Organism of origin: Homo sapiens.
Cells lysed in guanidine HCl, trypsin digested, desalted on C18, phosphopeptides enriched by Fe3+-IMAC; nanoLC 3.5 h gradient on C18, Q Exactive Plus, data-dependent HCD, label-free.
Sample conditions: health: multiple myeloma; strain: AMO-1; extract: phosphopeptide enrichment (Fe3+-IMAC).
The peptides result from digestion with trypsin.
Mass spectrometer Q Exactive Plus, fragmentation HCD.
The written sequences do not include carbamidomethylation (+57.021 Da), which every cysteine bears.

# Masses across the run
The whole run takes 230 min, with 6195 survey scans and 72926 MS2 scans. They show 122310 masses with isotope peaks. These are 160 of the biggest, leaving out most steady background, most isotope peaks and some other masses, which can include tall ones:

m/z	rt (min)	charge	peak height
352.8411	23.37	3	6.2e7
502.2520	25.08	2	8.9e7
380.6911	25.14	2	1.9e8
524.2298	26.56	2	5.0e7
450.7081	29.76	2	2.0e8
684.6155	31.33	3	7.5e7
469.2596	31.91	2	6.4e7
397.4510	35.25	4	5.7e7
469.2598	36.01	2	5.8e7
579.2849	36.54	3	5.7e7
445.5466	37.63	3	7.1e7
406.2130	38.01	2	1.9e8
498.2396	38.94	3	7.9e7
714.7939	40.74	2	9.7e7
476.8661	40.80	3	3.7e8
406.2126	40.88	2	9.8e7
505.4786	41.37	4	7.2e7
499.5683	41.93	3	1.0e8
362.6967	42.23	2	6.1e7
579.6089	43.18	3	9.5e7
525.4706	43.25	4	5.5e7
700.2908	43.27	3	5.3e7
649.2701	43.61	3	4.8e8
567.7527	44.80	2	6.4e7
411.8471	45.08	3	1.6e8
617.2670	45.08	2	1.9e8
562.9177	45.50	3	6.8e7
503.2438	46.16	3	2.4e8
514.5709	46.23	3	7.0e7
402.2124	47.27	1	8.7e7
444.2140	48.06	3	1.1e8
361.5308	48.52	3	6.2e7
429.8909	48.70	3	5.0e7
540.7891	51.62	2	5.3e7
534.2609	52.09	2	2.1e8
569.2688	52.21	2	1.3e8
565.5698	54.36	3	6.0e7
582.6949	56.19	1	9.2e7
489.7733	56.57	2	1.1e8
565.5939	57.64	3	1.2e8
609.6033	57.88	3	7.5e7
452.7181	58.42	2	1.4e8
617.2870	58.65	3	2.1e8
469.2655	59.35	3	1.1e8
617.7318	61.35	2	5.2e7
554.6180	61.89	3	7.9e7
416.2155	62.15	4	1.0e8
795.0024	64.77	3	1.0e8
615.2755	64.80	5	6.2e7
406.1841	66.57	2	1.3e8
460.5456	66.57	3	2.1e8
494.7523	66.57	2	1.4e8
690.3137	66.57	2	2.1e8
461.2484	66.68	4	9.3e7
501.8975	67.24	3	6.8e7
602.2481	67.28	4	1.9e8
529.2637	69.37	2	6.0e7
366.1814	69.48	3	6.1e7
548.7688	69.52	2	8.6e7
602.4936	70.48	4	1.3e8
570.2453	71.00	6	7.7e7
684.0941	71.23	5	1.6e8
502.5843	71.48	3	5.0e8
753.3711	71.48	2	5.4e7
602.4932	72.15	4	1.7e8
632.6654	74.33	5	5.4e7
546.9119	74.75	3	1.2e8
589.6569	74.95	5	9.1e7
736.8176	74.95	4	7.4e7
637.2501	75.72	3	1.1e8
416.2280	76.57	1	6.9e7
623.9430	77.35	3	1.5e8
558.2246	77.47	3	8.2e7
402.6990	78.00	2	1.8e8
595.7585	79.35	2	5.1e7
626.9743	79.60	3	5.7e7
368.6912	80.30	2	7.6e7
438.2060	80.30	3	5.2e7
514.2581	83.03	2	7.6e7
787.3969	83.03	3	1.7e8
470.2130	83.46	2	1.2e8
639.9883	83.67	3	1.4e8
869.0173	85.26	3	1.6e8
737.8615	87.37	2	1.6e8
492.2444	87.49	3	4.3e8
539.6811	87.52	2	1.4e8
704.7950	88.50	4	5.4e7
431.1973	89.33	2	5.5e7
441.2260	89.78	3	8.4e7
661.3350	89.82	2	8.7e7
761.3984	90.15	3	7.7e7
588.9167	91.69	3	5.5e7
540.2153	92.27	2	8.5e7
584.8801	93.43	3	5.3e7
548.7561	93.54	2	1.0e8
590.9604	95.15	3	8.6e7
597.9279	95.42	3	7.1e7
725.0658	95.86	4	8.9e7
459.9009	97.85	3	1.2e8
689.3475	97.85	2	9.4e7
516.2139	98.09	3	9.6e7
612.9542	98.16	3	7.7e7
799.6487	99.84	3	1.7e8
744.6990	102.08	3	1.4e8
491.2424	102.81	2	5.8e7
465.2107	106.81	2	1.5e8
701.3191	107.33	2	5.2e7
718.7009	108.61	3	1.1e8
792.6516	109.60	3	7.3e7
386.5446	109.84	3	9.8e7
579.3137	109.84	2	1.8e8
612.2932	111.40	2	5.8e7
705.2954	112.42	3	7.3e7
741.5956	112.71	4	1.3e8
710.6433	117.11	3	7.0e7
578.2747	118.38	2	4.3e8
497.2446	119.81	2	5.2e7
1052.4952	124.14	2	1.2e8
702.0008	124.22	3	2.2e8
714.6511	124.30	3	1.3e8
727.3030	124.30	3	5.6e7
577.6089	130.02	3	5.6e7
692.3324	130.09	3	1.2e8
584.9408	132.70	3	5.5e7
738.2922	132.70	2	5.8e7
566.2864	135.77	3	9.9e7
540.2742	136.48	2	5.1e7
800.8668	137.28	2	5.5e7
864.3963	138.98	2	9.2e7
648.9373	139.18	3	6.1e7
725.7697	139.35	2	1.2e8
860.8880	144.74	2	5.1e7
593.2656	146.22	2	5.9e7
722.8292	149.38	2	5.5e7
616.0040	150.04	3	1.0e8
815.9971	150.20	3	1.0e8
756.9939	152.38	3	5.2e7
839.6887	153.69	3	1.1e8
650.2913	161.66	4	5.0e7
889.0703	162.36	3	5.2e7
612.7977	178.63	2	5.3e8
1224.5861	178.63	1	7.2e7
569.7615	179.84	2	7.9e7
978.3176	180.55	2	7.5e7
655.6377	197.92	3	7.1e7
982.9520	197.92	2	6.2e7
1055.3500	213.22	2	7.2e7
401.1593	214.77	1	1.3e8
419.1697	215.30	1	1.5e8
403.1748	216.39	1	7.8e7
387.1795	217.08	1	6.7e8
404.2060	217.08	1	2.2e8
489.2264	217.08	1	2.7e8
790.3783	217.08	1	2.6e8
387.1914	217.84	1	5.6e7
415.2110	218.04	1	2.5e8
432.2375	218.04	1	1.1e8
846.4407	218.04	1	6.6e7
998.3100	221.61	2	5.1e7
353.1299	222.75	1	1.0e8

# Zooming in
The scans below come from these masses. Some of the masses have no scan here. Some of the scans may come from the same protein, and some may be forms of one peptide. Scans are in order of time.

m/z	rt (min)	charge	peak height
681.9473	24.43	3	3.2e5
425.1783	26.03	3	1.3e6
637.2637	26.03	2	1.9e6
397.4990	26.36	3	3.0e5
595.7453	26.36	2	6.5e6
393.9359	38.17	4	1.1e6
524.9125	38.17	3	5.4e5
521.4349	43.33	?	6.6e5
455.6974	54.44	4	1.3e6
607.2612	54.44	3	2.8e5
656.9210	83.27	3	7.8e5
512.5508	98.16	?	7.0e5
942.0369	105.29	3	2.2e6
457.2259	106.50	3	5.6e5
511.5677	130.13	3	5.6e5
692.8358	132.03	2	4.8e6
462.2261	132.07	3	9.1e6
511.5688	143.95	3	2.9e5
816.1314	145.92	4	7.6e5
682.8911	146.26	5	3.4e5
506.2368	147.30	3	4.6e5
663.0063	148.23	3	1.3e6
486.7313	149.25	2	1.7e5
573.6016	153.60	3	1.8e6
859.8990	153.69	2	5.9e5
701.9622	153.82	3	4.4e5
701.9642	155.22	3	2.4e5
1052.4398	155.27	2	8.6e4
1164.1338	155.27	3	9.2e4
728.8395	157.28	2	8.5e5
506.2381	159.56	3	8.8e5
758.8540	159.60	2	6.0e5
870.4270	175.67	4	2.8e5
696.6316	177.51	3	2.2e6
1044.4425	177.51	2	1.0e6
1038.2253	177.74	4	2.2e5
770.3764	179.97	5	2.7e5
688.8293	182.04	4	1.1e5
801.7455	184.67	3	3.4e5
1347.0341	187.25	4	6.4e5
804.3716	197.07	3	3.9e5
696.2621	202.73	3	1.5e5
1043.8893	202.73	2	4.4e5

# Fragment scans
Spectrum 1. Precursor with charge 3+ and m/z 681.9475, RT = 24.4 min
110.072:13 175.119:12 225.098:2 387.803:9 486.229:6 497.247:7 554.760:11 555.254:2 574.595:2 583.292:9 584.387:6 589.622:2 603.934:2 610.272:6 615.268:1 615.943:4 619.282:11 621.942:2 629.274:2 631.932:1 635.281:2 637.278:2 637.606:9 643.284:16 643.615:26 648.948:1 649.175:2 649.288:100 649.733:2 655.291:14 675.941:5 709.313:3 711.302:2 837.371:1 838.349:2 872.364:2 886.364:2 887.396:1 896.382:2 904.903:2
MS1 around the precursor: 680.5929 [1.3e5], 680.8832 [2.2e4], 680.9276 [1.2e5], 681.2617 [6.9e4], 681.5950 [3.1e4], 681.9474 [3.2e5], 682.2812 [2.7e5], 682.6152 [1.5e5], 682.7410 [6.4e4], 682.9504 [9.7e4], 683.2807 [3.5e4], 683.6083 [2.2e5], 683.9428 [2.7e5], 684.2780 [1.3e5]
Best match: HSGSRS(ph)DEDRYQNGAER, 80%; alternatively HSGS(ph)RSDEDRYQNGAER, 20%
The site of the modification is ambiguous.
Source protein: Pre-mRNA-splicing factor CWC22 homolog (CWC22, Q9HCG8)
Assigned peaks for the leading candidate: 649.288 precursor-H3PO4^3; 110.072 Imm-H; 175.119 y1; 619.282 y10^2; 554.760 y9^2; 497.247 y8^2; 610.272 y10-H2O^2; 675.941 precursor-H2O^3; 886.364 b16-H3PO4^2; 225.098 b2; 711.302 y12-H3PO4^2; 904.903 y16-H3PO4^2; 838.349 y13^2

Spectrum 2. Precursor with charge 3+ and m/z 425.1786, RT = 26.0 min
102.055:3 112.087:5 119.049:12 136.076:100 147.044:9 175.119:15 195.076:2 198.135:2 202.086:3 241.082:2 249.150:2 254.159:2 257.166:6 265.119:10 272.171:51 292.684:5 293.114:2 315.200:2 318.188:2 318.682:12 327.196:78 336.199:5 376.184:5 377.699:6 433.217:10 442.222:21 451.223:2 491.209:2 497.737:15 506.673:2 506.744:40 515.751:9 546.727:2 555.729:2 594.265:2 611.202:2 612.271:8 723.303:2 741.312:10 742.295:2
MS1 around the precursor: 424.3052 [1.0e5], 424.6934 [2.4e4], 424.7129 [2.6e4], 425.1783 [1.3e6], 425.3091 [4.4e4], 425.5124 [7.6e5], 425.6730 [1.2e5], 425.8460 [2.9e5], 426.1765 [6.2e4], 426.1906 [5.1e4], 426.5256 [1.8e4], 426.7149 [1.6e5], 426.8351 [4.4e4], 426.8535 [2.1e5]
Best match: YEEQERS(ph)PR, 99%
Source protein: Pre-mRNA-splicing factor CWC22 homolog (CWC22, Q9HCG8)
Assigned peaks: 136.076 Imm-Y; 272.171 y2; 506.744 y8-H3PO4^2; 442.222 y7-H3PO4^2; 175.119 y1; 265.119 a2; 377.699 y6-H3PO4^2; 112.087 Imm-R-NH3; 102.055 Imm-E; 293.114 b2; 254.159 y2-H2O; 491.209 y7^2; 555.729 y8^2; 249.150 y4-H3PO4^2; 546.727 y8-H2O^2

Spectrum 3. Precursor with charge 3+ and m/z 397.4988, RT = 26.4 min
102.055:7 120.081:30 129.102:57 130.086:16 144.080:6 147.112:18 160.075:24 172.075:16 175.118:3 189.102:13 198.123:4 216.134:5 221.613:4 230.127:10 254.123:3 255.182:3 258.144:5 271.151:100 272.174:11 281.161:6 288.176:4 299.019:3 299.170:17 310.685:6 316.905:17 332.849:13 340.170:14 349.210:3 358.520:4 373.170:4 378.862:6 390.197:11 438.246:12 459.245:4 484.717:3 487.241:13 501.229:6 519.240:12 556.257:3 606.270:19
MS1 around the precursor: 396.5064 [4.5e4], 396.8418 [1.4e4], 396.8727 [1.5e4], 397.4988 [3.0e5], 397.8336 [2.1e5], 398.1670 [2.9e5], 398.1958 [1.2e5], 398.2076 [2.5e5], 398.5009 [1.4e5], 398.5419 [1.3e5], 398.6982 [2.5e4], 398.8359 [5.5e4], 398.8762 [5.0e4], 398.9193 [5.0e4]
Best match: RNS(ph)FSENEK, 99%
Source protein: Pre-mRNA-splicing factor CWC22 homolog (CWC22, Q9HCG8)
Assigned peaks: 271.151 b2; 129.102 y1-H2O; 120.081 Imm-F; 606.270 y5; 147.112 y1; 130.086 y1-NH3; 340.170 b3-H3PO4; 487.241 b4-H3PO4; 519.240 y4; 390.197 y3; 102.055 Imm-E; 501.229 y4-H2O; 258.144 y2-H2O; 373.170 y3-NH3; 254.123 b2-NH3

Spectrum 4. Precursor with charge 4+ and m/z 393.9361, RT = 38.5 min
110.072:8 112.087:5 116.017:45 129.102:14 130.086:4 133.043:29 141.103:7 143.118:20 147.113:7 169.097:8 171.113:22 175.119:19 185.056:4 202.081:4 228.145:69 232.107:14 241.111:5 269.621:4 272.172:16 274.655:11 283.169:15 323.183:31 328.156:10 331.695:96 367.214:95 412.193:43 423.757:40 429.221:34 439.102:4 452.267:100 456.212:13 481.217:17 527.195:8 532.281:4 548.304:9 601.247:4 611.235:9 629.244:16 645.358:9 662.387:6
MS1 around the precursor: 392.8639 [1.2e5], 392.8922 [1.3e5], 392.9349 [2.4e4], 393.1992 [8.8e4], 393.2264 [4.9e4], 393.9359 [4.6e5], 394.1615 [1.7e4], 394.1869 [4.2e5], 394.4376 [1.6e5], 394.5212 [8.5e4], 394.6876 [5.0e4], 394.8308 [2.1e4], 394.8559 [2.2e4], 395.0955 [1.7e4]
Best match: RAS(ph)DCGLAPHRPR, 99%
Source protein: SH2 domain-containing protein 5 (SH2D5, Q6ZV89)
Assigned peaks: 452.267 y8^2; 331.695 y5^2; 367.214 y6^2; 228.145 b2; 412.193 b4-H3PO4; 423.757 y7^2; 323.183 y5-NH3^2; 133.043 Imm-C(cam); 171.113 int GL; 143.118 int GL-CO; 175.119 y1; 272.172 y2; 629.244 b6-H3PO4; 283.169 y4^2; 274.655 y4-NH3^2; 548.304 y4-NH3; 645.358 y5-NH3; 169.097 int AP; 110.072 Imm-H; 141.103 int AP-CO; 662.387 y5; 112.087 Imm-R-NH3; 532.281 y9^2

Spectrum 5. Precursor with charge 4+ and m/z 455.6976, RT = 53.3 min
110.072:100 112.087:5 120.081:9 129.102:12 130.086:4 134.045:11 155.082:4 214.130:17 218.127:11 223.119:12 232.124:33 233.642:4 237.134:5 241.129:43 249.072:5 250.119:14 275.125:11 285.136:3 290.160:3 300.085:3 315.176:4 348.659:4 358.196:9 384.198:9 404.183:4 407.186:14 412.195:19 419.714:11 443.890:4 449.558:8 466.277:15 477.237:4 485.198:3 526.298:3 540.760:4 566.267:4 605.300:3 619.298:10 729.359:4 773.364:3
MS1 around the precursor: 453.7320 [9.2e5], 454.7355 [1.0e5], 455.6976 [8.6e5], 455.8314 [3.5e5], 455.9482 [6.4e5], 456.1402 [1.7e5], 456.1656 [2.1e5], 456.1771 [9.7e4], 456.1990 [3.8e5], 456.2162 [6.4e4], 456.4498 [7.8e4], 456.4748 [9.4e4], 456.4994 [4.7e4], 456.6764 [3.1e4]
Best match: RGES(ph)PGLHHFHHVDD, 99%
Source protein: Isoform 5 of Regulation of nuclear pre-mRNA domain-containing protein 2 (RPRD2, Q5VT52-5)
Assigned peaks: 110.072 Imm-H; 412.195 b4-H3PO4; 214.130 b2; 134.045 y1; 275.125 int HH; 619.298 b11-H3PO4^2; 120.081 Imm-F; 112.087 Imm-R-NH3; 249.072 y2; 237.134 int HV; 477.237 b9-H3PO4^2; 315.176 a3; 155.082 int PG; 566.267 b6-H3PO4; 285.136 int HF; 485.198 y4

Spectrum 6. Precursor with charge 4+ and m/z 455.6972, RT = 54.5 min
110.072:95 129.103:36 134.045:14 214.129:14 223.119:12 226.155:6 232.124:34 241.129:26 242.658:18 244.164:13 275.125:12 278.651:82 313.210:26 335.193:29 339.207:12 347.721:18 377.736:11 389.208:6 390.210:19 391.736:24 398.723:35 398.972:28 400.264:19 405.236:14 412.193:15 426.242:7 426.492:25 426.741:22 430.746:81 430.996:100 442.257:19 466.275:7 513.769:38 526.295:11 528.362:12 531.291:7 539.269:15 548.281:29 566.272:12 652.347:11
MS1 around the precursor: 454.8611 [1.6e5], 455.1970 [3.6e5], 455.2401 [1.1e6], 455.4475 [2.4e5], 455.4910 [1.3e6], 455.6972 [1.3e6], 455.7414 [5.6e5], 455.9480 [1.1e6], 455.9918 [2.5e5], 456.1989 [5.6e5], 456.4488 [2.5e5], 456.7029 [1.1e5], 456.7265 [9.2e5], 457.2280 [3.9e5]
Best match: RGES(ph)PGLHHFHHVDD, 90%
Source protein: Isoform 5 of Regulation of nuclear pre-mRNA domain-containing protein 2 (RPRD2, Q5VT52-5)
Assigned peaks: 110.072 Imm-H; 412.193 b4-H3PO4; 134.045 y1; 214.129 b2; 566.272 b6-H3PO4

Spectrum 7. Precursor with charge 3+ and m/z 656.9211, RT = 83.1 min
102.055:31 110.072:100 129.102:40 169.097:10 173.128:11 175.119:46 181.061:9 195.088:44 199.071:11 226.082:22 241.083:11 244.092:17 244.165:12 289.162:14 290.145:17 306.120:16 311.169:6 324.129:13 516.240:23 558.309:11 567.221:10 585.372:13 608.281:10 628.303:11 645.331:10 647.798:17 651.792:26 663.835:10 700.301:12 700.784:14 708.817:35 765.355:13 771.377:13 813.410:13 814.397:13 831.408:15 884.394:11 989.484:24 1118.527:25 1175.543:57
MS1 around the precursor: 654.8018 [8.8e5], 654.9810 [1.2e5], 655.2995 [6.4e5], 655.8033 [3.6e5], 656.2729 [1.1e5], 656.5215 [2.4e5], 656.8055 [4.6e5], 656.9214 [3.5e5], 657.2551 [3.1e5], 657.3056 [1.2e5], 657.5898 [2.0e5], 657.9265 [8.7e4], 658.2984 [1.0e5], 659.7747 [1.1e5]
Best match: ENLNS(ph)YQRNSS(ph)PEDR, 45%; alternatively ENLNSYQRNS(ph)S(ph)PEDR, 20%; alternatively ENLNS(ph)YQRNS(ph)SPEDR, 10%; alternatively ENLNSY(ph)QRNSS(ph)PEDR, 10%
The site of the modification is ambiguous.
Source protein: Pre-mRNA-splicing factor CWC22 homolog (CWC22, Q9HCG8)
Assigned peaks for the leading candidate: 175.119 y1; 102.055 a1; 516.240 y4; 226.082 b2-H2O; 244.092 b2; 290.145 y2; 700.784 y11-H3PO4^2
Probably co-isolated: HGESAWNLENR/2 at m/z 656.81, with 195.088 b2; 289.162 y2; 324.129 b3; 645.331 y5; 831.408 y6; 989.484 y8; 1118.527 y9; 1175.543 y10

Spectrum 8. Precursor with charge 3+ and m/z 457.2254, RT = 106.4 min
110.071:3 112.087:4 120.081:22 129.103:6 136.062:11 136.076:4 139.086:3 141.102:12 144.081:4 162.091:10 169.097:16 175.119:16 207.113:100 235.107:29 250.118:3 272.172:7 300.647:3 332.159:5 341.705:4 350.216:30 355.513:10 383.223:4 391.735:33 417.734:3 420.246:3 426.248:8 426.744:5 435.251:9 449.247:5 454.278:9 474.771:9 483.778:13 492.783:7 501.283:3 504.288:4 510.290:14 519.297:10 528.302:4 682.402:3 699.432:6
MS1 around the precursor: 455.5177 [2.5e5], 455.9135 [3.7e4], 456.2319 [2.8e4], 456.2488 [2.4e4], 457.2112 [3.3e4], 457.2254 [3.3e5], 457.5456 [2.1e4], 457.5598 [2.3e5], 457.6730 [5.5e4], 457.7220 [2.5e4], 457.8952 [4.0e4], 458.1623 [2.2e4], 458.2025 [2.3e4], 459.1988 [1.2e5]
Best match: SFAPST(ph)PLTGRR, 90%; alternatively SFAPS(ph)TPLTGRR, 5%
The site of the modification is ambiguous.
Source protein: Retinoblastoma-like protein 1 (RBL1, P28749)
Assigned peaks for the leading candidate: 207.113 a2; 391.735 y7-H3PO4^2; 350.216 y6^2; 235.107 b2; 120.081 Imm-F; 175.119 y1; 169.097 int AP; 483.778 y9-H3PO4^2; 141.102 int AP-CO; 519.297 y10-H3PO4^2; 355.513 y9^3; 435.251 y8-H3PO4^2; 699.432 y6; 112.087 Imm-R-NH3; 341.705 y6-NH3^2; 682.402 y6-NH3

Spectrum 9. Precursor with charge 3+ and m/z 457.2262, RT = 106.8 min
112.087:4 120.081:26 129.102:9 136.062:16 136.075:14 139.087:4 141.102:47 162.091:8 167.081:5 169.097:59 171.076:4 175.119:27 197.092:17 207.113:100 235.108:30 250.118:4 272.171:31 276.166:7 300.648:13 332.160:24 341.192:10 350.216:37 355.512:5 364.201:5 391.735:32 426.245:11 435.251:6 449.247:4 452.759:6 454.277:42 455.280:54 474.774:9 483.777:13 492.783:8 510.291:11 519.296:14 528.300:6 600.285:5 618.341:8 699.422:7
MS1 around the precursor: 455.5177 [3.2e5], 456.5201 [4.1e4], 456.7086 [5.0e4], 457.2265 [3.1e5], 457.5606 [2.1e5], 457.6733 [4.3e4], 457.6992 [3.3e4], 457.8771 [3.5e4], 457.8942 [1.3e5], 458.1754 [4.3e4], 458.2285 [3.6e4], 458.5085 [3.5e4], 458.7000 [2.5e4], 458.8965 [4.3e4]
The same precursor as scan 8 and at about the same time. Shared peaks include that scan's b2, y1, y6, y6^2 and y9^3.
Best match: SFAPST(ph)PLTGRR, 90%; alternatively SFAPS(ph)TPLTGRR, 5%
The site of the modification is ambiguous.
Source protein: Retinoblastoma-like protein 1 (RBL1, P28749)
Assigned peaks for the leading candidate: 207.113 a2; 350.216 y6^2; 391.735 y7-H3PO4^2; 235.108 b2; 175.119 y1; 120.081 Imm-F; 519.296 y10-H3PO4^2; 483.777 y9-H3PO4^2; 699.422 y6; 435.251 y8-H3PO4^2; 355.512 y9^3; 112.087 Imm-R-NH3

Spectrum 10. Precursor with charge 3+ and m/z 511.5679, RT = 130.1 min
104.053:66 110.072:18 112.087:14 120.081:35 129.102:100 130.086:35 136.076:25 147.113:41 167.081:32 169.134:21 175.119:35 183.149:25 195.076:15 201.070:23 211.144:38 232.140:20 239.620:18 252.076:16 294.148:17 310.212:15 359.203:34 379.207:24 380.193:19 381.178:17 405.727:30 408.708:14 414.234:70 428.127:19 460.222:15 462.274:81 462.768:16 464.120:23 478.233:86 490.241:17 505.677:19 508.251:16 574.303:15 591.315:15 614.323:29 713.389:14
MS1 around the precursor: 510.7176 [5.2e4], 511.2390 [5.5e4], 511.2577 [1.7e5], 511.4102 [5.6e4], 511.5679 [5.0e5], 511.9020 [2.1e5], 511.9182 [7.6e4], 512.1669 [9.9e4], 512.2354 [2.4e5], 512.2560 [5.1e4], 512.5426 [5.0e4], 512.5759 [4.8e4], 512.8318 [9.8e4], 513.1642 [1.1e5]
Best match: MS(ph)PSKSPFLPSM(ox)K, 75%; alternatively MSPSKS(ph)PFLPSM(ox)K, 20%
The site of the modification is ambiguous.
Source protein: AT-rich interactive domain-containing protein 1B (ARID1B, Q8NFD5)
Assigned peaks for the leading candidate: 129.102 y1-H2O; 478.233 y4; 414.234 y4-CH4SO; 104.053 Imm-M; 147.113 y1; 130.086 y1-NH3; 120.081 Imm-F; 201.070 b2-H3PO4; 239.620 y4^2; 294.148 y2; 381.178 y3; 591.315 y5; 460.222 y4-H2O

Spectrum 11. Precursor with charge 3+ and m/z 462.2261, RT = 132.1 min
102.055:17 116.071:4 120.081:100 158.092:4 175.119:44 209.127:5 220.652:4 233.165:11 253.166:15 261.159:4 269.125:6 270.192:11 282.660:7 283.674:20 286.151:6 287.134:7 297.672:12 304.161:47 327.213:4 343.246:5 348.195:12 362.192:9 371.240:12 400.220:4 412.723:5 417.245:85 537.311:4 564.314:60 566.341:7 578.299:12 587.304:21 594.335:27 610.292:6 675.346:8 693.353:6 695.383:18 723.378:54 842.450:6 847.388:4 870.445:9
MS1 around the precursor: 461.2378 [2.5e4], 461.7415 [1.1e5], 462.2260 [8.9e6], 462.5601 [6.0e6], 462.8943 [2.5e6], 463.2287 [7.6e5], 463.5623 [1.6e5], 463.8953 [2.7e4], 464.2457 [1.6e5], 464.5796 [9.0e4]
Best match: IRTPS(ph)GEFLER, 95%
Source protein: FAS-associated factor 1 (FAF1, Q9UNN5)
Assigned peaks: 120.081 Imm-F; 417.245 y3; 564.314 y4; 723.378 b7-H3PO4; 304.161 y2; 175.119 y1; 594.335 b6-H3PO4; 587.304 y10-H3PO4^2; 102.055 Imm-E; 253.166 b2-NH3; 297.672 b6-H3PO4^2; 371.240 b3; 233.165 int FL-CO; 270.192 b2; 362.192 b7-H3PO4^2; 870.445 b8-H3PO4; 675.346 y5-H2O; 287.134 y2-NH3; 282.660 y4^2; 693.353 y5; 286.151 y2-H2O; 209.127 y3^2; 343.246 a3; 158.092 y1-NH3; 261.159 int FL; 400.220 y3-NH3; 537.311 b5-H3PO4

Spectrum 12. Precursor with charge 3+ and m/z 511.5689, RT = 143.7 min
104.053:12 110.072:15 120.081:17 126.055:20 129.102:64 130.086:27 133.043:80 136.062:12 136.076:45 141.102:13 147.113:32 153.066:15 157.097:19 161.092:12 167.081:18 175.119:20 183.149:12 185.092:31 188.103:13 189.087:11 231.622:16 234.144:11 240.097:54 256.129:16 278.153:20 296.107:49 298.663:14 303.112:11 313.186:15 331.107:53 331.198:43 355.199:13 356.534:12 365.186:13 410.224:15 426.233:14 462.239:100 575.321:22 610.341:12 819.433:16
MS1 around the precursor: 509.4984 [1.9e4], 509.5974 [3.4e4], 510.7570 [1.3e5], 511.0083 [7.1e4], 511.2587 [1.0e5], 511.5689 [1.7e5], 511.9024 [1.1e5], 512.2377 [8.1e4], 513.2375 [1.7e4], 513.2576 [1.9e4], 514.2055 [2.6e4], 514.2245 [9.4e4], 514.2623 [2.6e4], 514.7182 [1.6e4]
Best match: M(ox)S(ph)PSKSPFLPSMK, 70%; alternatively M(ox)SPSKS(ph)PFLPSMK, 15%; alternatively M(ox)SPS(ph)KSPFLPSMK, 10%
The site of the modification is ambiguous.
Source protein: AT-rich interactive domain-containing protein 1B (ARID1B, Q8NFD5)
Assigned peaks for the leading candidate: 462.239 y4; 129.102 y1-H2O; 147.113 y1; 130.086 y1-NH3; 575.321 y5; 278.153 y2; 120.081 Imm-F; 231.622 y4^2; 819.433 y7; 313.186 int PSK; 410.224 y7^2; 365.186 y3; 104.053 Imm-M

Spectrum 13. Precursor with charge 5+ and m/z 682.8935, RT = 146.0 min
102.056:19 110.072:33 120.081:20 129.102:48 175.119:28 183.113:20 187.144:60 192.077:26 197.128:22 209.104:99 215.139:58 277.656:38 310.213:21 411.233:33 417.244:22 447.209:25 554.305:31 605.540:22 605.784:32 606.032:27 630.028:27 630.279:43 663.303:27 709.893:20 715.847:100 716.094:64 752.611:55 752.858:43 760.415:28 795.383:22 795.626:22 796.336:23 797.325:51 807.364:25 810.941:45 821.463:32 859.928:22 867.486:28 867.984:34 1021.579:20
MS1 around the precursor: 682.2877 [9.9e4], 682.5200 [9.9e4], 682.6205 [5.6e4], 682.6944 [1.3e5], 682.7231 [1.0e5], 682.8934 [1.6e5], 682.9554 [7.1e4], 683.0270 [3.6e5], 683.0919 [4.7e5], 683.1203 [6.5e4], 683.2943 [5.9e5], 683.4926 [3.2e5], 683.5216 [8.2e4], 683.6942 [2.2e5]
Best match: AHSEKDQPPFGDSDDSVEADKS(ph)S(ph)PGIHLER, 15%; alternatively AHSEKDQPPFGDS(ph)DDSVEADKSS(ph)PGIHLER, 10%; alternatively AHSEKDQPPFGDSDDS(ph)VEADKSS(ph)PGIHLER, 10%; alternatively AHSEKDQPPFGDS(ph)DDSVEADKS(ph)SPGIHLER, 5%
The site of the modification is ambiguous.
Source protein: Mediator of DNA damage checkpoint protein 1 (MDC1, Q14676), if the peptide is right
Assigned peaks for the leading candidate: 209.104 b2; 277.656 y4^2; 110.072 Imm-H; 411.233 y7^2; 821.463 y7; 554.305 y4; 175.119 y1; 447.209 b8^2; 417.244 y3; 120.081 Imm-F; 102.056 Imm-E

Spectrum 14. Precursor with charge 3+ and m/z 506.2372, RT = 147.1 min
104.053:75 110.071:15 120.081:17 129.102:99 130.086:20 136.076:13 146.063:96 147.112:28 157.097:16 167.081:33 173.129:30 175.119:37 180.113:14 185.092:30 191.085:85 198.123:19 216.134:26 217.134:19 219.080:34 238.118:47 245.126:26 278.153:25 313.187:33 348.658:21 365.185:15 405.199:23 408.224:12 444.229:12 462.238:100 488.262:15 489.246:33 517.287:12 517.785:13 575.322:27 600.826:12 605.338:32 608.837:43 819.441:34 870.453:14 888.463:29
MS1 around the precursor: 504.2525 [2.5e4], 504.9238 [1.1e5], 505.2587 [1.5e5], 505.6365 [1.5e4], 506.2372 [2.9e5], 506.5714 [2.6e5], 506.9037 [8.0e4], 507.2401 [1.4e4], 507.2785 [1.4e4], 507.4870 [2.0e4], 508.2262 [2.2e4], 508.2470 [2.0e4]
Best match: MSPSKS(ph)PFLPSMK, 70%; alternatively MSPS(ph)KSPFLPSMK, 25%
The site of the modification is ambiguous.
Source protein: AT-rich interactive domain-containing protein 1B (ARID1B, Q8NFD5)
Assigned peaks for the leading candidate: 462.238 y4; 129.102 y1-H2O; 191.085 a2; 104.053 Imm-M; 819.441 y7; 219.080 b2; 313.187 int PSK; 888.463 y8-H3PO4; 147.112 y1; 575.322 y5; 278.153 y2; 130.086 y1-NH3; 120.081 Imm-F; 365.185 y3; 600.826 y11-H3PO4^2; 444.229 y4-H2O

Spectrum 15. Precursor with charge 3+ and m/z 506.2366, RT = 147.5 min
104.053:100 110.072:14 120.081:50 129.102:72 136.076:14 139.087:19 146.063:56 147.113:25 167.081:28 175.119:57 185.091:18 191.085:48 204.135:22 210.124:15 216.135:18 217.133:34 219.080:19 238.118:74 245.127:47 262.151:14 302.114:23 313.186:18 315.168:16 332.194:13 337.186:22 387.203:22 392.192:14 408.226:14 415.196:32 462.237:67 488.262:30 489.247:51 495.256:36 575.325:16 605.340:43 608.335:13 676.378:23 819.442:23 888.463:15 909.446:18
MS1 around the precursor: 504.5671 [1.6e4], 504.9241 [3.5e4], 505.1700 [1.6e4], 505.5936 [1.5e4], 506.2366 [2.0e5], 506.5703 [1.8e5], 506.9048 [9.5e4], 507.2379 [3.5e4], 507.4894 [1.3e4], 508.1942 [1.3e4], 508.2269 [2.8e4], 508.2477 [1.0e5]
Best match: MSPSKS(ph)PFLPSMK, 75%; alternatively MSPS(ph)KSPFLPSMK, 15%; alternatively MS(ph)PSKSPFLPSMK, 10%
The site of the modification is ambiguous.
Source protein: AT-rich interactive domain-containing protein 1B (ARID1B, Q8NFD5)
Assigned peaks for the leading candidate: 104.053 Imm-M; 129.102 y1-H2O; 462.237 y4; 120.081 Imm-F; 191.085 a2; 147.113 y1; 819.442 y7; 219.080 b2; 313.186 int PSK; 575.325 y5; 888.463 y8-H3PO4

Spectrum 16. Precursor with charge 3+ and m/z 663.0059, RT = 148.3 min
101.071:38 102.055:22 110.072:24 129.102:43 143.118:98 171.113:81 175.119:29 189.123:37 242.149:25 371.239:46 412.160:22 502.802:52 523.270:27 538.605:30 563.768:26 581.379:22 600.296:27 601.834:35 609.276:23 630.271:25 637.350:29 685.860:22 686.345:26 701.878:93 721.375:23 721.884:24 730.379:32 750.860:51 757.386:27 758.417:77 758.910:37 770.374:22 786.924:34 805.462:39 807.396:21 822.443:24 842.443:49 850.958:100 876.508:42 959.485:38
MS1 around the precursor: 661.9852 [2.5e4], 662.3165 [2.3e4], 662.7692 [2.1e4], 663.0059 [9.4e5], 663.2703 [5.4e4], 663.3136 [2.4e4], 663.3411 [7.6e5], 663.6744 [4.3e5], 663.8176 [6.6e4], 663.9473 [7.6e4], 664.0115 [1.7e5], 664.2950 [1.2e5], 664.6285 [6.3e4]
Best match: TLRPLSHAKS(ph)EAELQGLG, 99%
Source protein: SH2 domain-containing protein 5 (SH2D5, Q6ZV89)
Assigned peaks: 850.958 b16-H3PO4^2; 701.878 b13-H3PO4^2; 171.113 y2-H2O; 758.417 b14-H3PO4^2; 502.802 b9^2; 750.860 b13^2; 371.239 b3; 876.508 b8; 805.462 b7; 101.071 Imm-Q; 189.123 y2; 601.834 b11-H3PO4^2; 637.350 b12-H3PO4^2; 686.345 b12^2; 242.149 int LQ; 822.443 b15-H3PO4^2; 110.072 Imm-H; 581.379 b5; 102.055 Imm-E; 807.396 b14^2

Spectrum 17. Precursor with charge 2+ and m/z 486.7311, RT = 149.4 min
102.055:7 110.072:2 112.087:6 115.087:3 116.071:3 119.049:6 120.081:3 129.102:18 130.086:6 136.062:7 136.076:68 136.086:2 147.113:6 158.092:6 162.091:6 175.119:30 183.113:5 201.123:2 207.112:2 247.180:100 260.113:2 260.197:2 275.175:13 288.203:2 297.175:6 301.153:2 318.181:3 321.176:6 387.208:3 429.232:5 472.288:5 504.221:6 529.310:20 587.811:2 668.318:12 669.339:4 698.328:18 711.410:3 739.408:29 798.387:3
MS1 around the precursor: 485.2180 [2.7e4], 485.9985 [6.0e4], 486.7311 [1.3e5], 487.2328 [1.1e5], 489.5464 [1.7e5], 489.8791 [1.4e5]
Best match: YS(ph)LGPSLR, 98%
Source protein: Inositol 1,4,5-trisphosphate-gated calcium channel ITPR3 (ITPR3, Q14573)
Assigned peaks: 136.076 Imm-Y; 175.119 y1; 529.310 y5; 158.092 y1-NH3; 112.087 Imm-R-NH3; 472.288 y4; 711.410 y7-H3PO4; 288.203 y2

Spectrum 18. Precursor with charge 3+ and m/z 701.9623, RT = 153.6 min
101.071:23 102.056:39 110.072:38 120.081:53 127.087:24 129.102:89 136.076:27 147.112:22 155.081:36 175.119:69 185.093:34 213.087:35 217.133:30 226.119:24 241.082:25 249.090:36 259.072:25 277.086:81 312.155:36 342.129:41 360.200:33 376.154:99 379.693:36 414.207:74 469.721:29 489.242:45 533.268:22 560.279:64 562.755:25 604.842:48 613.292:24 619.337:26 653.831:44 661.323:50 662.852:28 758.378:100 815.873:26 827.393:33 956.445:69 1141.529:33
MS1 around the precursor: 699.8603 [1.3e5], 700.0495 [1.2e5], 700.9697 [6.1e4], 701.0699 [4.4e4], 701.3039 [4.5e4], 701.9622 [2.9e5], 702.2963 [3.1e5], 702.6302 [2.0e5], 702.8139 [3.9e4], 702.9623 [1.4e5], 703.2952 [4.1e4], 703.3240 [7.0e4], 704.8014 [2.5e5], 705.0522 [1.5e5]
Best match: M(ox)EVGPFSTGQES(ph)PTAENAR, 99%
Source protein: Ribosomal biogenesis protein LAS1L (LAS1L, Q9Y4W2)
Assigned peaks: 758.378 y7; 376.154 b3; 277.086 b2; 414.207 y8-H3PO4^2; 956.445 y9-H3PO4; 175.119 y1; 560.279 y5; 120.081 Imm-F; 661.323 y6; 489.242 y4; 102.056 Imm-E; 379.693 y7^2; 249.090 a2; 312.155 b3-CH4SO; 155.081 int GP; 213.087 b2-CH4SO; 360.200 y3; 1141.529 y11-H3PO4; 815.873 y16-H3PO4^2; 259.072 b2-H2O; 127.087 int GP-CO; 101.071 Imm-Q

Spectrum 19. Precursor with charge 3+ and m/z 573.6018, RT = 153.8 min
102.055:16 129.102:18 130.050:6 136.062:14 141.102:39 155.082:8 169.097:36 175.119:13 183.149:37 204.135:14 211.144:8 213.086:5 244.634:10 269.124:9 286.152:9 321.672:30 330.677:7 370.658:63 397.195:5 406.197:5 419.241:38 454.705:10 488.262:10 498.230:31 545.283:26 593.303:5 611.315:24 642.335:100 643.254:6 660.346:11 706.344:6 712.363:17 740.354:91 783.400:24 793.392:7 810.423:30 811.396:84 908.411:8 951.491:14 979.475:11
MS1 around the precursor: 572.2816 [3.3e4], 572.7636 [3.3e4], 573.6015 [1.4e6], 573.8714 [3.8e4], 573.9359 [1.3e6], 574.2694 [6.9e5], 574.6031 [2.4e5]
Best match: ERPDLEAPAPGS(ph)PFR, 99%
Source protein: Kinesin-like protein KIF13B (KIF13B, Q9NQT8)
Assigned peaks: 642.335 y6-H3PO4; 740.354 b6; 811.396 b7; 370.658 y6^2; 141.102 int AP-CO; 419.241 y3; 169.097 int AP; 498.230 b4; 321.672 y6-H3PO4^2; 810.423 y8-H3PO4; 545.283 y5-H3PO4; 611.315 b5; 783.400 a7; 712.363 a6; 102.055 a1; 951.491 a9; 175.119 y1; 979.475 b9; 244.634 y4-H3PO4^2; 488.262 y4-H3PO4; 454.705 y8^2; 286.152 b2; 269.124 b2-NH3; 908.411 y8; 155.082 int PG; 793.392 b7-H2O; 643.254 y5; 406.197 b7^2; 593.303 b5-H2O; 397.195 b7-H2O^2; 213.086 int PD

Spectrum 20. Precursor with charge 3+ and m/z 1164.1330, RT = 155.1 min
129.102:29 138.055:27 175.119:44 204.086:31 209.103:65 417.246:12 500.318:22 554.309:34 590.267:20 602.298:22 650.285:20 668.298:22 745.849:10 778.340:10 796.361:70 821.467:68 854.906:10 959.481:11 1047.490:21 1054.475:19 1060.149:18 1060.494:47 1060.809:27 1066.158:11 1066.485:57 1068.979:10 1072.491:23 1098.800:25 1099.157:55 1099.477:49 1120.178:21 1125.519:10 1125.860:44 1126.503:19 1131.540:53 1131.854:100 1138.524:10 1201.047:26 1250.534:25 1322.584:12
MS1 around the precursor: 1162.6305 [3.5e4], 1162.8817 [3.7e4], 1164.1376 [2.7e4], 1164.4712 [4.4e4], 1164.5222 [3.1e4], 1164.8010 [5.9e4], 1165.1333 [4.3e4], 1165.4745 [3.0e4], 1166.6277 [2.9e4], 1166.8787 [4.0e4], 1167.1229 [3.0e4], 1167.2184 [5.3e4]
Best match: AHSEKDQPPFGDS(ph)DDS(ph)VEADKSS(ph)PGIHLER, 50%; alternatively AHSEKDQPPFGDS(ph)DDSVEADKS(ph)S(ph)PGIHLER, 15%; alternatively AHSEKDQPPFGDS(ph)DDS(ph)VEADKS(ph)SPGIHLER, 10%; alternatively AHSEKDQPPFGDSDDS(ph)VEADKS(ph)S(ph)PGIHLER, 10%
The site of the modification is ambiguous.
Source protein: Mediator of DNA damage checkpoint protein 1 (MDC1, Q14676)
Assigned peaks for the leading candidate: 796.361 b7; 821.467 y7; 209.103 b2; 175.119 y1; 554.309 y4; 204.086 b4-H2O^2; 602.298 y10^2; 668.298 b6; 650.285 b6-H2O; 417.246 y3; 778.340 b7-H2O

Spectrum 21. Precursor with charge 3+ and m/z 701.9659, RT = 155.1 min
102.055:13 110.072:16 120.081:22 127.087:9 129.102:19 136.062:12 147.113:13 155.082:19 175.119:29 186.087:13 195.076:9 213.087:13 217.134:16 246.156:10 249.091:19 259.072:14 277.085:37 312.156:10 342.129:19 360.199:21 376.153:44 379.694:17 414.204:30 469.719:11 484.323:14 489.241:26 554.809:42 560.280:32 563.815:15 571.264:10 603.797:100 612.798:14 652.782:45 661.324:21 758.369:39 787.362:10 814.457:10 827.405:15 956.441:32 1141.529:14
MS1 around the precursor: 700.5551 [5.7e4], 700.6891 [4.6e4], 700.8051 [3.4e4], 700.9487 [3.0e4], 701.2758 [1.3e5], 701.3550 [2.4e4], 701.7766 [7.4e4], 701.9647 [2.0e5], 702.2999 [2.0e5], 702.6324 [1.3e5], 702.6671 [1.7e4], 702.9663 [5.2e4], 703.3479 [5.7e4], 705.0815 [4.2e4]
Same precursor as scan 18, but 2 min later. Recurring here: scan 18's b2, b3, y1, y3, y4, y5, y6 and y7^2.
Best match: M(ox)EVGPFSTGQES(ph)PTAENAR, 90%
Source protein: Ribosomal biogenesis protein LAS1L (LAS1L, Q9Y4W2)
Assigned peaks: 376.153 b3; 277.085 b2; 560.280 y5; 956.441 y9-H3PO4; 414.204 y8-H3PO4^2; 175.119 y1; 489.241 y4; 120.081 Imm-F; 661.324 y6; 360.199 y3; 249.091 a2; 155.082 int GP; 379.694 y7^2; 827.405 y8-H3PO4; 1141.529 y11-H3PO4; 259.072 b2-H2O; 213.087 b2-CH4SO; 186.087 int GQ; 102.055 Imm-E; 787.362 y15-H3PO4^2; 246.156 y2; 571.264 y11-H3PO4^2; 312.156 b3-CH4SO; 127.087 int GP-CO

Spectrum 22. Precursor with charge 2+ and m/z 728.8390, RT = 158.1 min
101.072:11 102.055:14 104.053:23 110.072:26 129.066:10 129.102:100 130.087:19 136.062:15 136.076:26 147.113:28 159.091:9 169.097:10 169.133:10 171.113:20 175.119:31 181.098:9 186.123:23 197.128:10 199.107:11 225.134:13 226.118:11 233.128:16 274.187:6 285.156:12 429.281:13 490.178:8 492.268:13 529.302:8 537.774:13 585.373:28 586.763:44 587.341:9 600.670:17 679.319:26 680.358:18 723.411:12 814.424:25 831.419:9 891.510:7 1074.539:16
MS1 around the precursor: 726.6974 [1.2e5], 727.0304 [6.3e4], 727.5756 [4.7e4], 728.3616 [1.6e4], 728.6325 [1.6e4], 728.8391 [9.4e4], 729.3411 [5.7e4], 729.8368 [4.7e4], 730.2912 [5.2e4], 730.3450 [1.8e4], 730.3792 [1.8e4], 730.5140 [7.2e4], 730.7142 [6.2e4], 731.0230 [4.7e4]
Best match: LGNPYCS(ph)PTLVR, 99%
Source protein: SH2 domain-containing protein 5 (SH2D5, Q6ZV89)
Assigned peaks: 586.763 y9^2; 175.119 y1; 585.373 y5; 136.076 Imm-Y; 814.424 y7-H3PO4; 171.113 b2; 1074.539 y9-H3PO4; 537.774 y9-H3PO4^2; 285.156 b3; 274.187 y2

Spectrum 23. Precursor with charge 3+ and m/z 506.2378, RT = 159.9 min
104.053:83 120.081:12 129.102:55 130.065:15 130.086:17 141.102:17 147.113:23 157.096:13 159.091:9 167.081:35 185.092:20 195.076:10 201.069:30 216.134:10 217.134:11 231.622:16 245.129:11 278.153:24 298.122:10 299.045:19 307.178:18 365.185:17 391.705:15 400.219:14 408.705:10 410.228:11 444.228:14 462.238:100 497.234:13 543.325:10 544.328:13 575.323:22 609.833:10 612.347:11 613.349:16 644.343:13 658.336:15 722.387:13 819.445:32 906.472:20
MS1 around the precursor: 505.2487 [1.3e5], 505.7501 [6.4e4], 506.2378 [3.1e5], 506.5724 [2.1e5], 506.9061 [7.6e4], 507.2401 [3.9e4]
Best match: MS(ph)PSKSPFLPSMK, 99%
Source protein: AT-rich interactive domain-containing protein 1B (ARID1B, Q8NFD5)
Assigned peaks: 462.238 y4; 104.053 Imm-M; 129.102 y1-H2O; 167.081 int PS-H2O; 819.445 y7; 201.069 b2-H3PO4; 278.153 y2; 147.113 y1; 575.323 y5; 906.472 y8; 185.092 int PS; 299.045 b2; 365.185 y3; 130.086 y1-NH3; 231.622 y4^2; 400.219 int PSKS; 444.228 y4-H2O; 644.343 y12-H3PO4^2; 722.387 y6; 157.096 int PS-CO; 120.081 Imm-F; 410.228 y7^2; 217.134 int PF-CO; 245.129 int PF; 298.122 b3-H3PO4; 609.833 y11^2; 216.134 int SK

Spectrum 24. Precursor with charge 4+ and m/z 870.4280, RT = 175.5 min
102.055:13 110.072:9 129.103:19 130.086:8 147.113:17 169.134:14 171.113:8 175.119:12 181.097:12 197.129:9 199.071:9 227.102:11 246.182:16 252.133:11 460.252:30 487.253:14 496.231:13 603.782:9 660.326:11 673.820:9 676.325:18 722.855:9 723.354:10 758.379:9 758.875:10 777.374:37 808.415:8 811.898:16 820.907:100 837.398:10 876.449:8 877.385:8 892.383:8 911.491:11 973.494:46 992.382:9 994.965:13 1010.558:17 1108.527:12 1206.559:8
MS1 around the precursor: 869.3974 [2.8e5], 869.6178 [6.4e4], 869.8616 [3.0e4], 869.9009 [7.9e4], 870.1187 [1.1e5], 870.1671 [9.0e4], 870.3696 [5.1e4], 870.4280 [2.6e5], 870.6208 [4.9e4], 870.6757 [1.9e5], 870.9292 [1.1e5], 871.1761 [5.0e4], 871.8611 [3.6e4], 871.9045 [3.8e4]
Best match: SSVKT(ph)PETVVPTAPELQASASTDQPVTSEPTSR selected as M+1, 45%; alternatively S(ph)SVKTPETVVPTAPELQASASTDQPVTSEPTSR selected as M+1, 25%; alternatively SS(ph)VKTPETVVPTAPELQASASTDQPVTSEPTSR selected as M+1, 15%
The site of the modification is ambiguous.
Source protein: Mediator of DNA damage checkpoint protein 1 (MDC1, Q14676)
Assigned peaks for the leading candidate: 973.494 y9; 777.374 y7; 460.252 y4; 676.325 y6; 1010.558 b10-H3PO4; 487.253 y9^2; 496.231 b9-H2O^2; 102.055 Imm-E; 175.119 y1; 1108.527 b10; 911.491 b9-H3PO4; 892.383 b8-H2O; 876.449 y8

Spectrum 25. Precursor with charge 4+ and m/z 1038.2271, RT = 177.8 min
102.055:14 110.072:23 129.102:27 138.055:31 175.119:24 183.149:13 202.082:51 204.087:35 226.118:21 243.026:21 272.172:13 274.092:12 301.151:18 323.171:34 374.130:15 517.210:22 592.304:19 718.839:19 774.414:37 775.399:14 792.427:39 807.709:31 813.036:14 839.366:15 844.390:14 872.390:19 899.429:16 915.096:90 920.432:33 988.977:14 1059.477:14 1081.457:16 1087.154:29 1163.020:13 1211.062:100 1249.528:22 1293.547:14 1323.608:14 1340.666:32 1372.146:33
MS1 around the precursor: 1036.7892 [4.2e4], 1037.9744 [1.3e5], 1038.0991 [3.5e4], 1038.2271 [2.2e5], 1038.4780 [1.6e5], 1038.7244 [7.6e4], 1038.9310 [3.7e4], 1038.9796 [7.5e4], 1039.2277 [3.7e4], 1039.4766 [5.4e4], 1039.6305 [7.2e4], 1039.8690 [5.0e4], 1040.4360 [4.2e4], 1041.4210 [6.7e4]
Best match: SGPIS(ph)PASIPGSQM(ox)PPQPPGSQSESSSHPALSQSPMPQER selected as M+1, 45%; alternatively S(ph)GPISPASIPGSQM(ox)PPQPPGSQSESSSHPALSQSPMPQER selected as M+1, 10%
The site of the modification is ambiguous.
Source protein: AT-rich interactive domain-containing protein 1B (ARID1B, Q8NFD5), if the peptide is right
Assigned peaks for the leading candidate: 1211.062 y23^2; 915.096 y26^3; 792.427 b9-H3PO4; 323.171 int PPQ; 1372.146 y26^2; 1340.666 y12; 807.709 y23^3; 1087.154 y31^3; 175.119 y1; 110.072 Imm-H; 517.210 int PGSQM(ox); 226.118 int PQ; 872.390 b9-H2O; 592.304 b7-H3PO4; 1059.477 y9; 844.390 y7; 102.055 Imm-E; 1323.608 y25^2

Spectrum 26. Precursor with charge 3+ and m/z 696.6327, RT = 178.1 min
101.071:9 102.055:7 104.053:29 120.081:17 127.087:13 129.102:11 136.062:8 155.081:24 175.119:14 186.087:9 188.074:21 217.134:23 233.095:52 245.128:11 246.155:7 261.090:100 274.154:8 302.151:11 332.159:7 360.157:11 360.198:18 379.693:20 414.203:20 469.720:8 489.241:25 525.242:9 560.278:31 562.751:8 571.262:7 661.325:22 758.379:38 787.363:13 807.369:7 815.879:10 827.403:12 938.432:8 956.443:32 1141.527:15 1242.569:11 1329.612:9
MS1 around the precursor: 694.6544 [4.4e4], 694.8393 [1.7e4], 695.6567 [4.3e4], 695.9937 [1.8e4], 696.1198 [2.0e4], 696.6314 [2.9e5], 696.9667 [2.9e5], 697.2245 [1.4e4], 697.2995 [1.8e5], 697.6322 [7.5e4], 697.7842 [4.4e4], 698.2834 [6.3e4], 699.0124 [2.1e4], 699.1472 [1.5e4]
Relative to scan 18, this peptide measures about 15.99 Da lighter. Shared peaks include that scan's y1, y3, y4, y5, y6, y7 and y7^2. Moved by the same mass: that scan's b2 to 261.090, b3 to 360.157.
Best match: MEVGPFSTGQES(ph)PTAENAR, 99%
Source protein: Ribosomal biogenesis protein LAS1L (LAS1L, Q9Y4W2)
Assigned peaks: 261.090 b2; 233.095 a2; 758.379 y7; 956.443 y9-H3PO4; 560.278 y5; 104.053 Imm-M; 489.241 y4; 155.081 int GP; 217.134 int PF-CO; 661.325 y6; 414.203 y8-H3PO4^2; 379.693 y7^2; 360.198 y3; 120.081 Imm-F; 1141.527 y11-H3PO4; 175.119 y1; 127.087 int GP-CO; 787.363 y15-H3PO4^2; 827.403 y8-H3PO4; 360.157 b3; 302.151 int GPF; 1242.569 y12-H3PO4; 245.128 int PF; 815.879 y16-H3PO4^2; 101.071 Imm-Q; 1329.612 y13-H3PO4; 186.087 int GQ; 102.055 Imm-E; 246.155 y2; 332.159 a3; 571.262 y11-H3PO4^2

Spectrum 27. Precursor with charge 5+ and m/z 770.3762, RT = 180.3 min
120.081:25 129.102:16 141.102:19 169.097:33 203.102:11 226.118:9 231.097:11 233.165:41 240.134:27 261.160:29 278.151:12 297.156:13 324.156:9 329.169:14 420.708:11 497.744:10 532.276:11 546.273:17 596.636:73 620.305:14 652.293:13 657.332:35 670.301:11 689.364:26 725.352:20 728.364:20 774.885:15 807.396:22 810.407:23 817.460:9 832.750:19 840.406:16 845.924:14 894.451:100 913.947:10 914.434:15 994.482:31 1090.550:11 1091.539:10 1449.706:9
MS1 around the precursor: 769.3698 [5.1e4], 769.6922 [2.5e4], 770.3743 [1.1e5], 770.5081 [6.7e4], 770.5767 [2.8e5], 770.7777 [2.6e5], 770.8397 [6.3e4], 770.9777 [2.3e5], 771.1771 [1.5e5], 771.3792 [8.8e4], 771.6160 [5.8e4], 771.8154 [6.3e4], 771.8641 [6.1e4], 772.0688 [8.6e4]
Best match: IFPPETSASVAAT(ph)PPPSTASAPAAVNSSASADKPLSNMK, 35%; alternatively IFPPETSAS(ph)VAATPPPSTASAPAAVNSSASADKPLSNMK, 15%; alternatively IFPPETS(ph)ASVAATPPPSTASAPAAVNSSASADKPLSNMK, 10%; alternatively IFPPETSASVAATPPPS(ph)TASAPAAVNSSASADKPLSNMK, 10%
The site of the modification is ambiguous.
Source protein: Poly [ADP-ribose] polymerase 1 (PARP1, P09874), if the peptide is right
Assigned peaks for the leading candidate: 894.451 y18^2; 596.636 y18^3; 233.165 a2; 169.097 int AP; 261.160 b2; 240.134 int APA; 689.364 y6; 120.081 Imm-F; 810.407 y16^2; 725.352 y14^2; 832.750 y26^3; 141.102 int AP-CO; 129.102 y1-H2O; 774.885 y15^2; 845.924 y17^2; 278.151 y2; 231.097 int ET; 203.102 int ET-CO; 1090.550 y10; 817.460 y7; 324.156 int PPE; 1449.706 y14

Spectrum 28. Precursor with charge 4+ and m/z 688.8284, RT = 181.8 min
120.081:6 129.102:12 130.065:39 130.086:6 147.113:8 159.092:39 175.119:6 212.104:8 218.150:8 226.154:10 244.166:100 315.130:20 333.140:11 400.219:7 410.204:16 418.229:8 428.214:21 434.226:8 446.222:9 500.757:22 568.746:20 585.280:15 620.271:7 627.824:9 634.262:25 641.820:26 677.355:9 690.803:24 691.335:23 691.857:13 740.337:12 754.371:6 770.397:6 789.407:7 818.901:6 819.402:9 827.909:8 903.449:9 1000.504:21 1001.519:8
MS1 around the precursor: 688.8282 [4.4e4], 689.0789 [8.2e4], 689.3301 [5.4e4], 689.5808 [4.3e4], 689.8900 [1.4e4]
Best match: RS(ph)QERDNLGMLVWSPNQNLSEAK, 99%
Source protein: REST corepressor 1 (RCOR1, Q9UKL0)
Assigned peaks: 159.092 Imm-W; 641.820 b11-H3PO4^2; 634.262 b10^2; 690.803 b11^2; 500.757 y9^2; 1000.504 y9; 568.746 b9^2; 585.280 b10-H3PO4^2; 129.102 y1-H2O; 740.337 b12^2; 903.449 y8; 827.909 b14-H3PO4^2; 147.113 y1; 212.104 int PN; 434.226 y4; 218.150 y2; 789.407 y7; 130.086 y1-NH3; 754.371 b6-H3PO4

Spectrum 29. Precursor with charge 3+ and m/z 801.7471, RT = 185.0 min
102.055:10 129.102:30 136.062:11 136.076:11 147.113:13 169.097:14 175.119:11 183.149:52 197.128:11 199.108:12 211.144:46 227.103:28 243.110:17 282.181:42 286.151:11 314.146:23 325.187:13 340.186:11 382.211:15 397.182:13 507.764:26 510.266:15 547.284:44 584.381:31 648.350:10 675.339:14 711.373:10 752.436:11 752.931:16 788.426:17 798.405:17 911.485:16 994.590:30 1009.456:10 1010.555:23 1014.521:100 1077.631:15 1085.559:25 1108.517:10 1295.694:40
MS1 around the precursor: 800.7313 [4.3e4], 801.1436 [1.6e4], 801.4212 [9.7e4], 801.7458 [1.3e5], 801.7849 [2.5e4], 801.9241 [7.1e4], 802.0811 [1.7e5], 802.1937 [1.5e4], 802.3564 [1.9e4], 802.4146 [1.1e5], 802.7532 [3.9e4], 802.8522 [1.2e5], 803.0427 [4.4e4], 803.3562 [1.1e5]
Best match: SSVKT(ph)PESIVPIAPELQPSTSR, 45%; alternatively S(ph)SVKTPESIVPIAPELQPSTSR, 25%; alternatively SS(ph)VKTPESIVPIAPELQPSTSR, 15%
The site of the modification is ambiguous.
Source protein: Mediator of DNA damage checkpoint protein 1 (MDC1, Q14676)
Assigned peaks for the leading candidate: 1014.521 y9; 183.149 int PI-CO; 211.144 int PI; 547.284 y5; 282.181 int PIA; 1295.694 y12; 227.103 int PE; 507.764 y9^2; 1085.559 y10; 1010.555 b10-H3PO4; 788.426 y7; 798.405 b8-H3PO4; 911.485 b9-H3PO4; 675.339 y6; 169.097 int AP; 199.108 int PE-CO; 175.119 y1; 197.128 int VP; 340.186 int PEL; 648.350 y12^2; 1108.517 b10; 711.373 b7-H3PO4; 1009.456 b9; 102.055 Imm-E

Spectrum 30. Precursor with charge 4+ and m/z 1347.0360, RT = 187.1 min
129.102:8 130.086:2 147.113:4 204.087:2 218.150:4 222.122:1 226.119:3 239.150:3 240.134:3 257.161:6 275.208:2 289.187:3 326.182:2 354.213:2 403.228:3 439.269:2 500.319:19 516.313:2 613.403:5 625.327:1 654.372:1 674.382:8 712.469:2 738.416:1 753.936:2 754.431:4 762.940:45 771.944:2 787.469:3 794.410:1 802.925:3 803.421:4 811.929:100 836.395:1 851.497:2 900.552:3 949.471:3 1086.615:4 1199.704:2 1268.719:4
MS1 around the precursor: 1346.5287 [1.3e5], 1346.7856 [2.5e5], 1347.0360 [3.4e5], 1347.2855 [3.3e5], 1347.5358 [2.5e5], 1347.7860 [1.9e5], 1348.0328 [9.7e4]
Best match: none found

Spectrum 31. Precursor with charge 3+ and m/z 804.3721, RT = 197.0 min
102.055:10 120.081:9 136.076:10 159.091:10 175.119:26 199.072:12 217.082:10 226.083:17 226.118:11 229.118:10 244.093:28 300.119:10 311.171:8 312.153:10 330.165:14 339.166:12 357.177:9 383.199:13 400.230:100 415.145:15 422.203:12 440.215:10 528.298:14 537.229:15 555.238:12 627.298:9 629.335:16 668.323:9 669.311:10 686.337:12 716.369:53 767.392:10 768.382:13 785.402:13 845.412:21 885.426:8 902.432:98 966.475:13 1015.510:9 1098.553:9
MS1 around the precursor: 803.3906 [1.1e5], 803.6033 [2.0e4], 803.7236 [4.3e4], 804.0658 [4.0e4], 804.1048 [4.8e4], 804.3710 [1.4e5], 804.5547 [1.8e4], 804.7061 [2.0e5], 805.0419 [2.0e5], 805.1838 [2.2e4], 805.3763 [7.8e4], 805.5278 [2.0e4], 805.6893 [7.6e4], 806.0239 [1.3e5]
Best match: ENLTDLVVDTDT(ph)LGESTQPQR, 80%; alternatively ENLTDLVVDT(ph)DTLGESTQPQR, 15%
The site of the modification is ambiguous.
Source protein: Mediator of DNA damage checkpoint protein 1 (MDC1, Q14676)
Assigned peaks for the leading candidate: 400.230 y3; 902.432 y8; 716.369 y6; 244.093 b2; 175.119 y1; 845.412 y7; 226.083 b2-H2O; 629.335 y5; 330.165 int LTD; 383.199 y3-NH3; 785.402 b7; 768.382 b7-NH3; 555.238 b5-H2O; 339.166 b3-H2O; 686.337 b6; 199.072 int TD-H2O; 226.118 int QP; 217.082 int TD; 102.055 a1; 767.392 b7-H2O; 669.311 b6-NH3; 312.153 int LTD-H2O; 229.118 int DL; 440.215 b4-H2O; 357.177 b3; 1098.553 y10-H3PO4; 668.323 b6-H2O; 1015.510 y9

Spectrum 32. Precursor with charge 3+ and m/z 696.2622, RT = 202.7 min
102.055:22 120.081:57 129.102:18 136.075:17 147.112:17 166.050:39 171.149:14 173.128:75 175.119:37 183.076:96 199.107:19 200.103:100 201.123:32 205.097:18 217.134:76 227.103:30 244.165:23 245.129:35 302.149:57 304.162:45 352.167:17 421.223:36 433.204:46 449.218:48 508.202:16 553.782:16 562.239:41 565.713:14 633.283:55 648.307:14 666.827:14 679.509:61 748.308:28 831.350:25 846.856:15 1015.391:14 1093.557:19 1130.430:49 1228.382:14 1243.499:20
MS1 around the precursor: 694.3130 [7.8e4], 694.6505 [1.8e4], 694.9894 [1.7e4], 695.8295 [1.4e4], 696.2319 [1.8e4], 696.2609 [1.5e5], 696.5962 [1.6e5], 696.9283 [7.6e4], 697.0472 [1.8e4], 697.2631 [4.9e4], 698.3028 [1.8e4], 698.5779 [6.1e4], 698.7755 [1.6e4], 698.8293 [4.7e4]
Best match: AQPFGFIDS(ph)DT(ph)DAEEER, 99%
Source protein: Mediator of DNA damage checkpoint protein 1 (MDC1, Q14676)
Assigned peaks: 200.103 b2; 183.076 b2-NH3; 217.134 int PF-CO; 120.081 Imm-F; 302.149 int PFG; 633.283 y5; 449.218 int PFGF; 433.204 y3; 304.162 y2; 562.239 y4; 175.119 y1; 245.129 int PF; 748.308 y6; 831.350 y7-H3PO4; 102.055 Imm-E; 205.097 int FG; 352.167 int FGF; 1228.382 y10-H3PO4; 648.307 b6

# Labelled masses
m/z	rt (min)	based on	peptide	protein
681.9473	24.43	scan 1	HSGSRS(ph)DEDRYQNGAER (site uncertain)	CWC22
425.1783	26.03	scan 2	YEEQERS(ph)PR	CWC22
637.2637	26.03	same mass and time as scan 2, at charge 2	YEEQERS(ph)PR	CWC22
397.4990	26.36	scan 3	RNS(ph)FSENEK	CWC22
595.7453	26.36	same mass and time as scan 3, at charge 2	RNS(ph)FSENEK	CWC22
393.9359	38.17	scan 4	RAS(ph)DCGLAPHRPR	SH2D5
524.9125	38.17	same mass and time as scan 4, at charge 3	RAS(ph)DCGLAPHRPR	SH2D5
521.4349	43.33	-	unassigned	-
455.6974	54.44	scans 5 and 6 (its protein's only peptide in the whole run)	RGES(ph)PGLHHFHHVDD	RPRD2 (rests on one peptide)
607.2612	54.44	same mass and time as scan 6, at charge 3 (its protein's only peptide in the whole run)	RGES(ph)PGLHHFHHVDD	RPRD2 (rests on one peptide)
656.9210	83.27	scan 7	ENLNS(ph)YQRNSS(ph)PEDR (site uncertain)	CWC22
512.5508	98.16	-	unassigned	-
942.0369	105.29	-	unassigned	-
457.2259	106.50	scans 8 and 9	SFAPST(ph)PLTGRR (site uncertain)	RBL1
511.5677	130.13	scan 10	MS(ph)PSKSPFLPSM(ox)K (site uncertain)	ARID1B
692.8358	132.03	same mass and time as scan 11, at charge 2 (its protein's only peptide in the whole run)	IRTPS(ph)GEFLER	FAF1 (rests on one peptide)
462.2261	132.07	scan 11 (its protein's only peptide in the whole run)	IRTPS(ph)GEFLER	FAF1 (rests on one peptide)
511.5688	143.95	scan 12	M(ox)S(ph)PSKSPFLPSMK (site uncertain)	ARID1B
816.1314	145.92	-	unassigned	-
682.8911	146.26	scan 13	AHSEKDQPPFGDSDDSVEADKS(ph)S(ph)PGIHLER (only a guess)	MDC1, if the peptide is right
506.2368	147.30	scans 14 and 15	MSPSKS(ph)PFLPSMK (site uncertain)	ARID1B
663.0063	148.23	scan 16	TLRPLSHAKS(ph)EAELQGLG	SH2D5
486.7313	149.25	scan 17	YS(ph)LGPSLR	ITPR3
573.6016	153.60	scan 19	ERPDLEAPAPGS(ph)PFR	KIF13B
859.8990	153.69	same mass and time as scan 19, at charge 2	ERPDLEAPAPGS(ph)PFR	KIF13B
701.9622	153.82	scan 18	M(ox)EVGPFSTGQES(ph)PTAENAR	LAS1L
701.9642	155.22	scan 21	M(ox)EVGPFSTGQES(ph)PTAENAR	LAS1L
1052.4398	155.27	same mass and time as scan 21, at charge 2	M(ox)EVGPFSTGQES(ph)PTAENAR	LAS1L
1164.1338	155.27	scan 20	AHSEKDQPPFGDS(ph)DDS(ph)VEADKSS(ph)PGIHLER (site uncertain)	MDC1
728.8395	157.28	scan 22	LGNPYCS(ph)PTLVR	SH2D5
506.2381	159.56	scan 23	MS(ph)PSKSPFLPSMK	ARID1B
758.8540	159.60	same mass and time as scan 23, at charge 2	MS(ph)PSKSPFLPSMK	ARID1B
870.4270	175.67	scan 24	SSVKT(ph)PETVVPTAPELQASASTDQPVTSEPTSR selected as M+1 (site uncertain)	MDC1
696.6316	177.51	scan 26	MEVGPFSTGQES(ph)PTAENAR	LAS1L
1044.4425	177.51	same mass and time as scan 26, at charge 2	MEVGPFSTGQES(ph)PTAENAR	LAS1L
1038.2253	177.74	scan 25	SGPIS(ph)PASIPGSQM(ox)PPQPPGSQSESSSHPALSQSPMPQER selected as M+1 (only a guess)	ARID1B, if the peptide is right
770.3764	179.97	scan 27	IFPPETSASVAAT(ph)PPPSTASAPAAVNSSASADKPLSNMK (only a guess)	PARP1, if the peptide is right
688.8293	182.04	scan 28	RS(ph)QERDNLGMLVWSPNQNLSEAK	RCOR1
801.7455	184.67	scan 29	SSVKT(ph)PESIVPIAPELQPSTSR (site uncertain)	MDC1
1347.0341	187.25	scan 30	unassigned	-
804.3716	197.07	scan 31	ENLTDLVVDTDT(ph)LGESTQPQR (site uncertain)	MDC1
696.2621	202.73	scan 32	AQPFGFIDS(ph)DT(ph)DAEEER	MDC1
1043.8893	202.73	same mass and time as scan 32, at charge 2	AQPFGFIDS(ph)DT(ph)DAEEER	MDC1

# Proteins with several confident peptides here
- Scans 1, 2, 3 and 7: 4 peptides of Pre-mRNA-splicing factor CWC22 homolog (CWC22, Q9HCG8). These scans cover residues 18-41, 827-835 and 861-877 of its 908 residues.
- Scans 4, 16 and 22: 3 peptides of SH2 domain-containing protein 5 (SH2D5, Q6ZV89). These scans cover residues 10-22, 225-236 and 406-423 of its 423 residues.
- Scans 20, 24, 29, 31 and 32: 5 peptides of Mediator of DNA damage checkpoint protein 1 (MDC1, Q14676). These scans cover residues 321-337, 483-512, 643-663, 1481-1513 and 1563-1584 of its 2089 residues. Scan 13 may belong here too.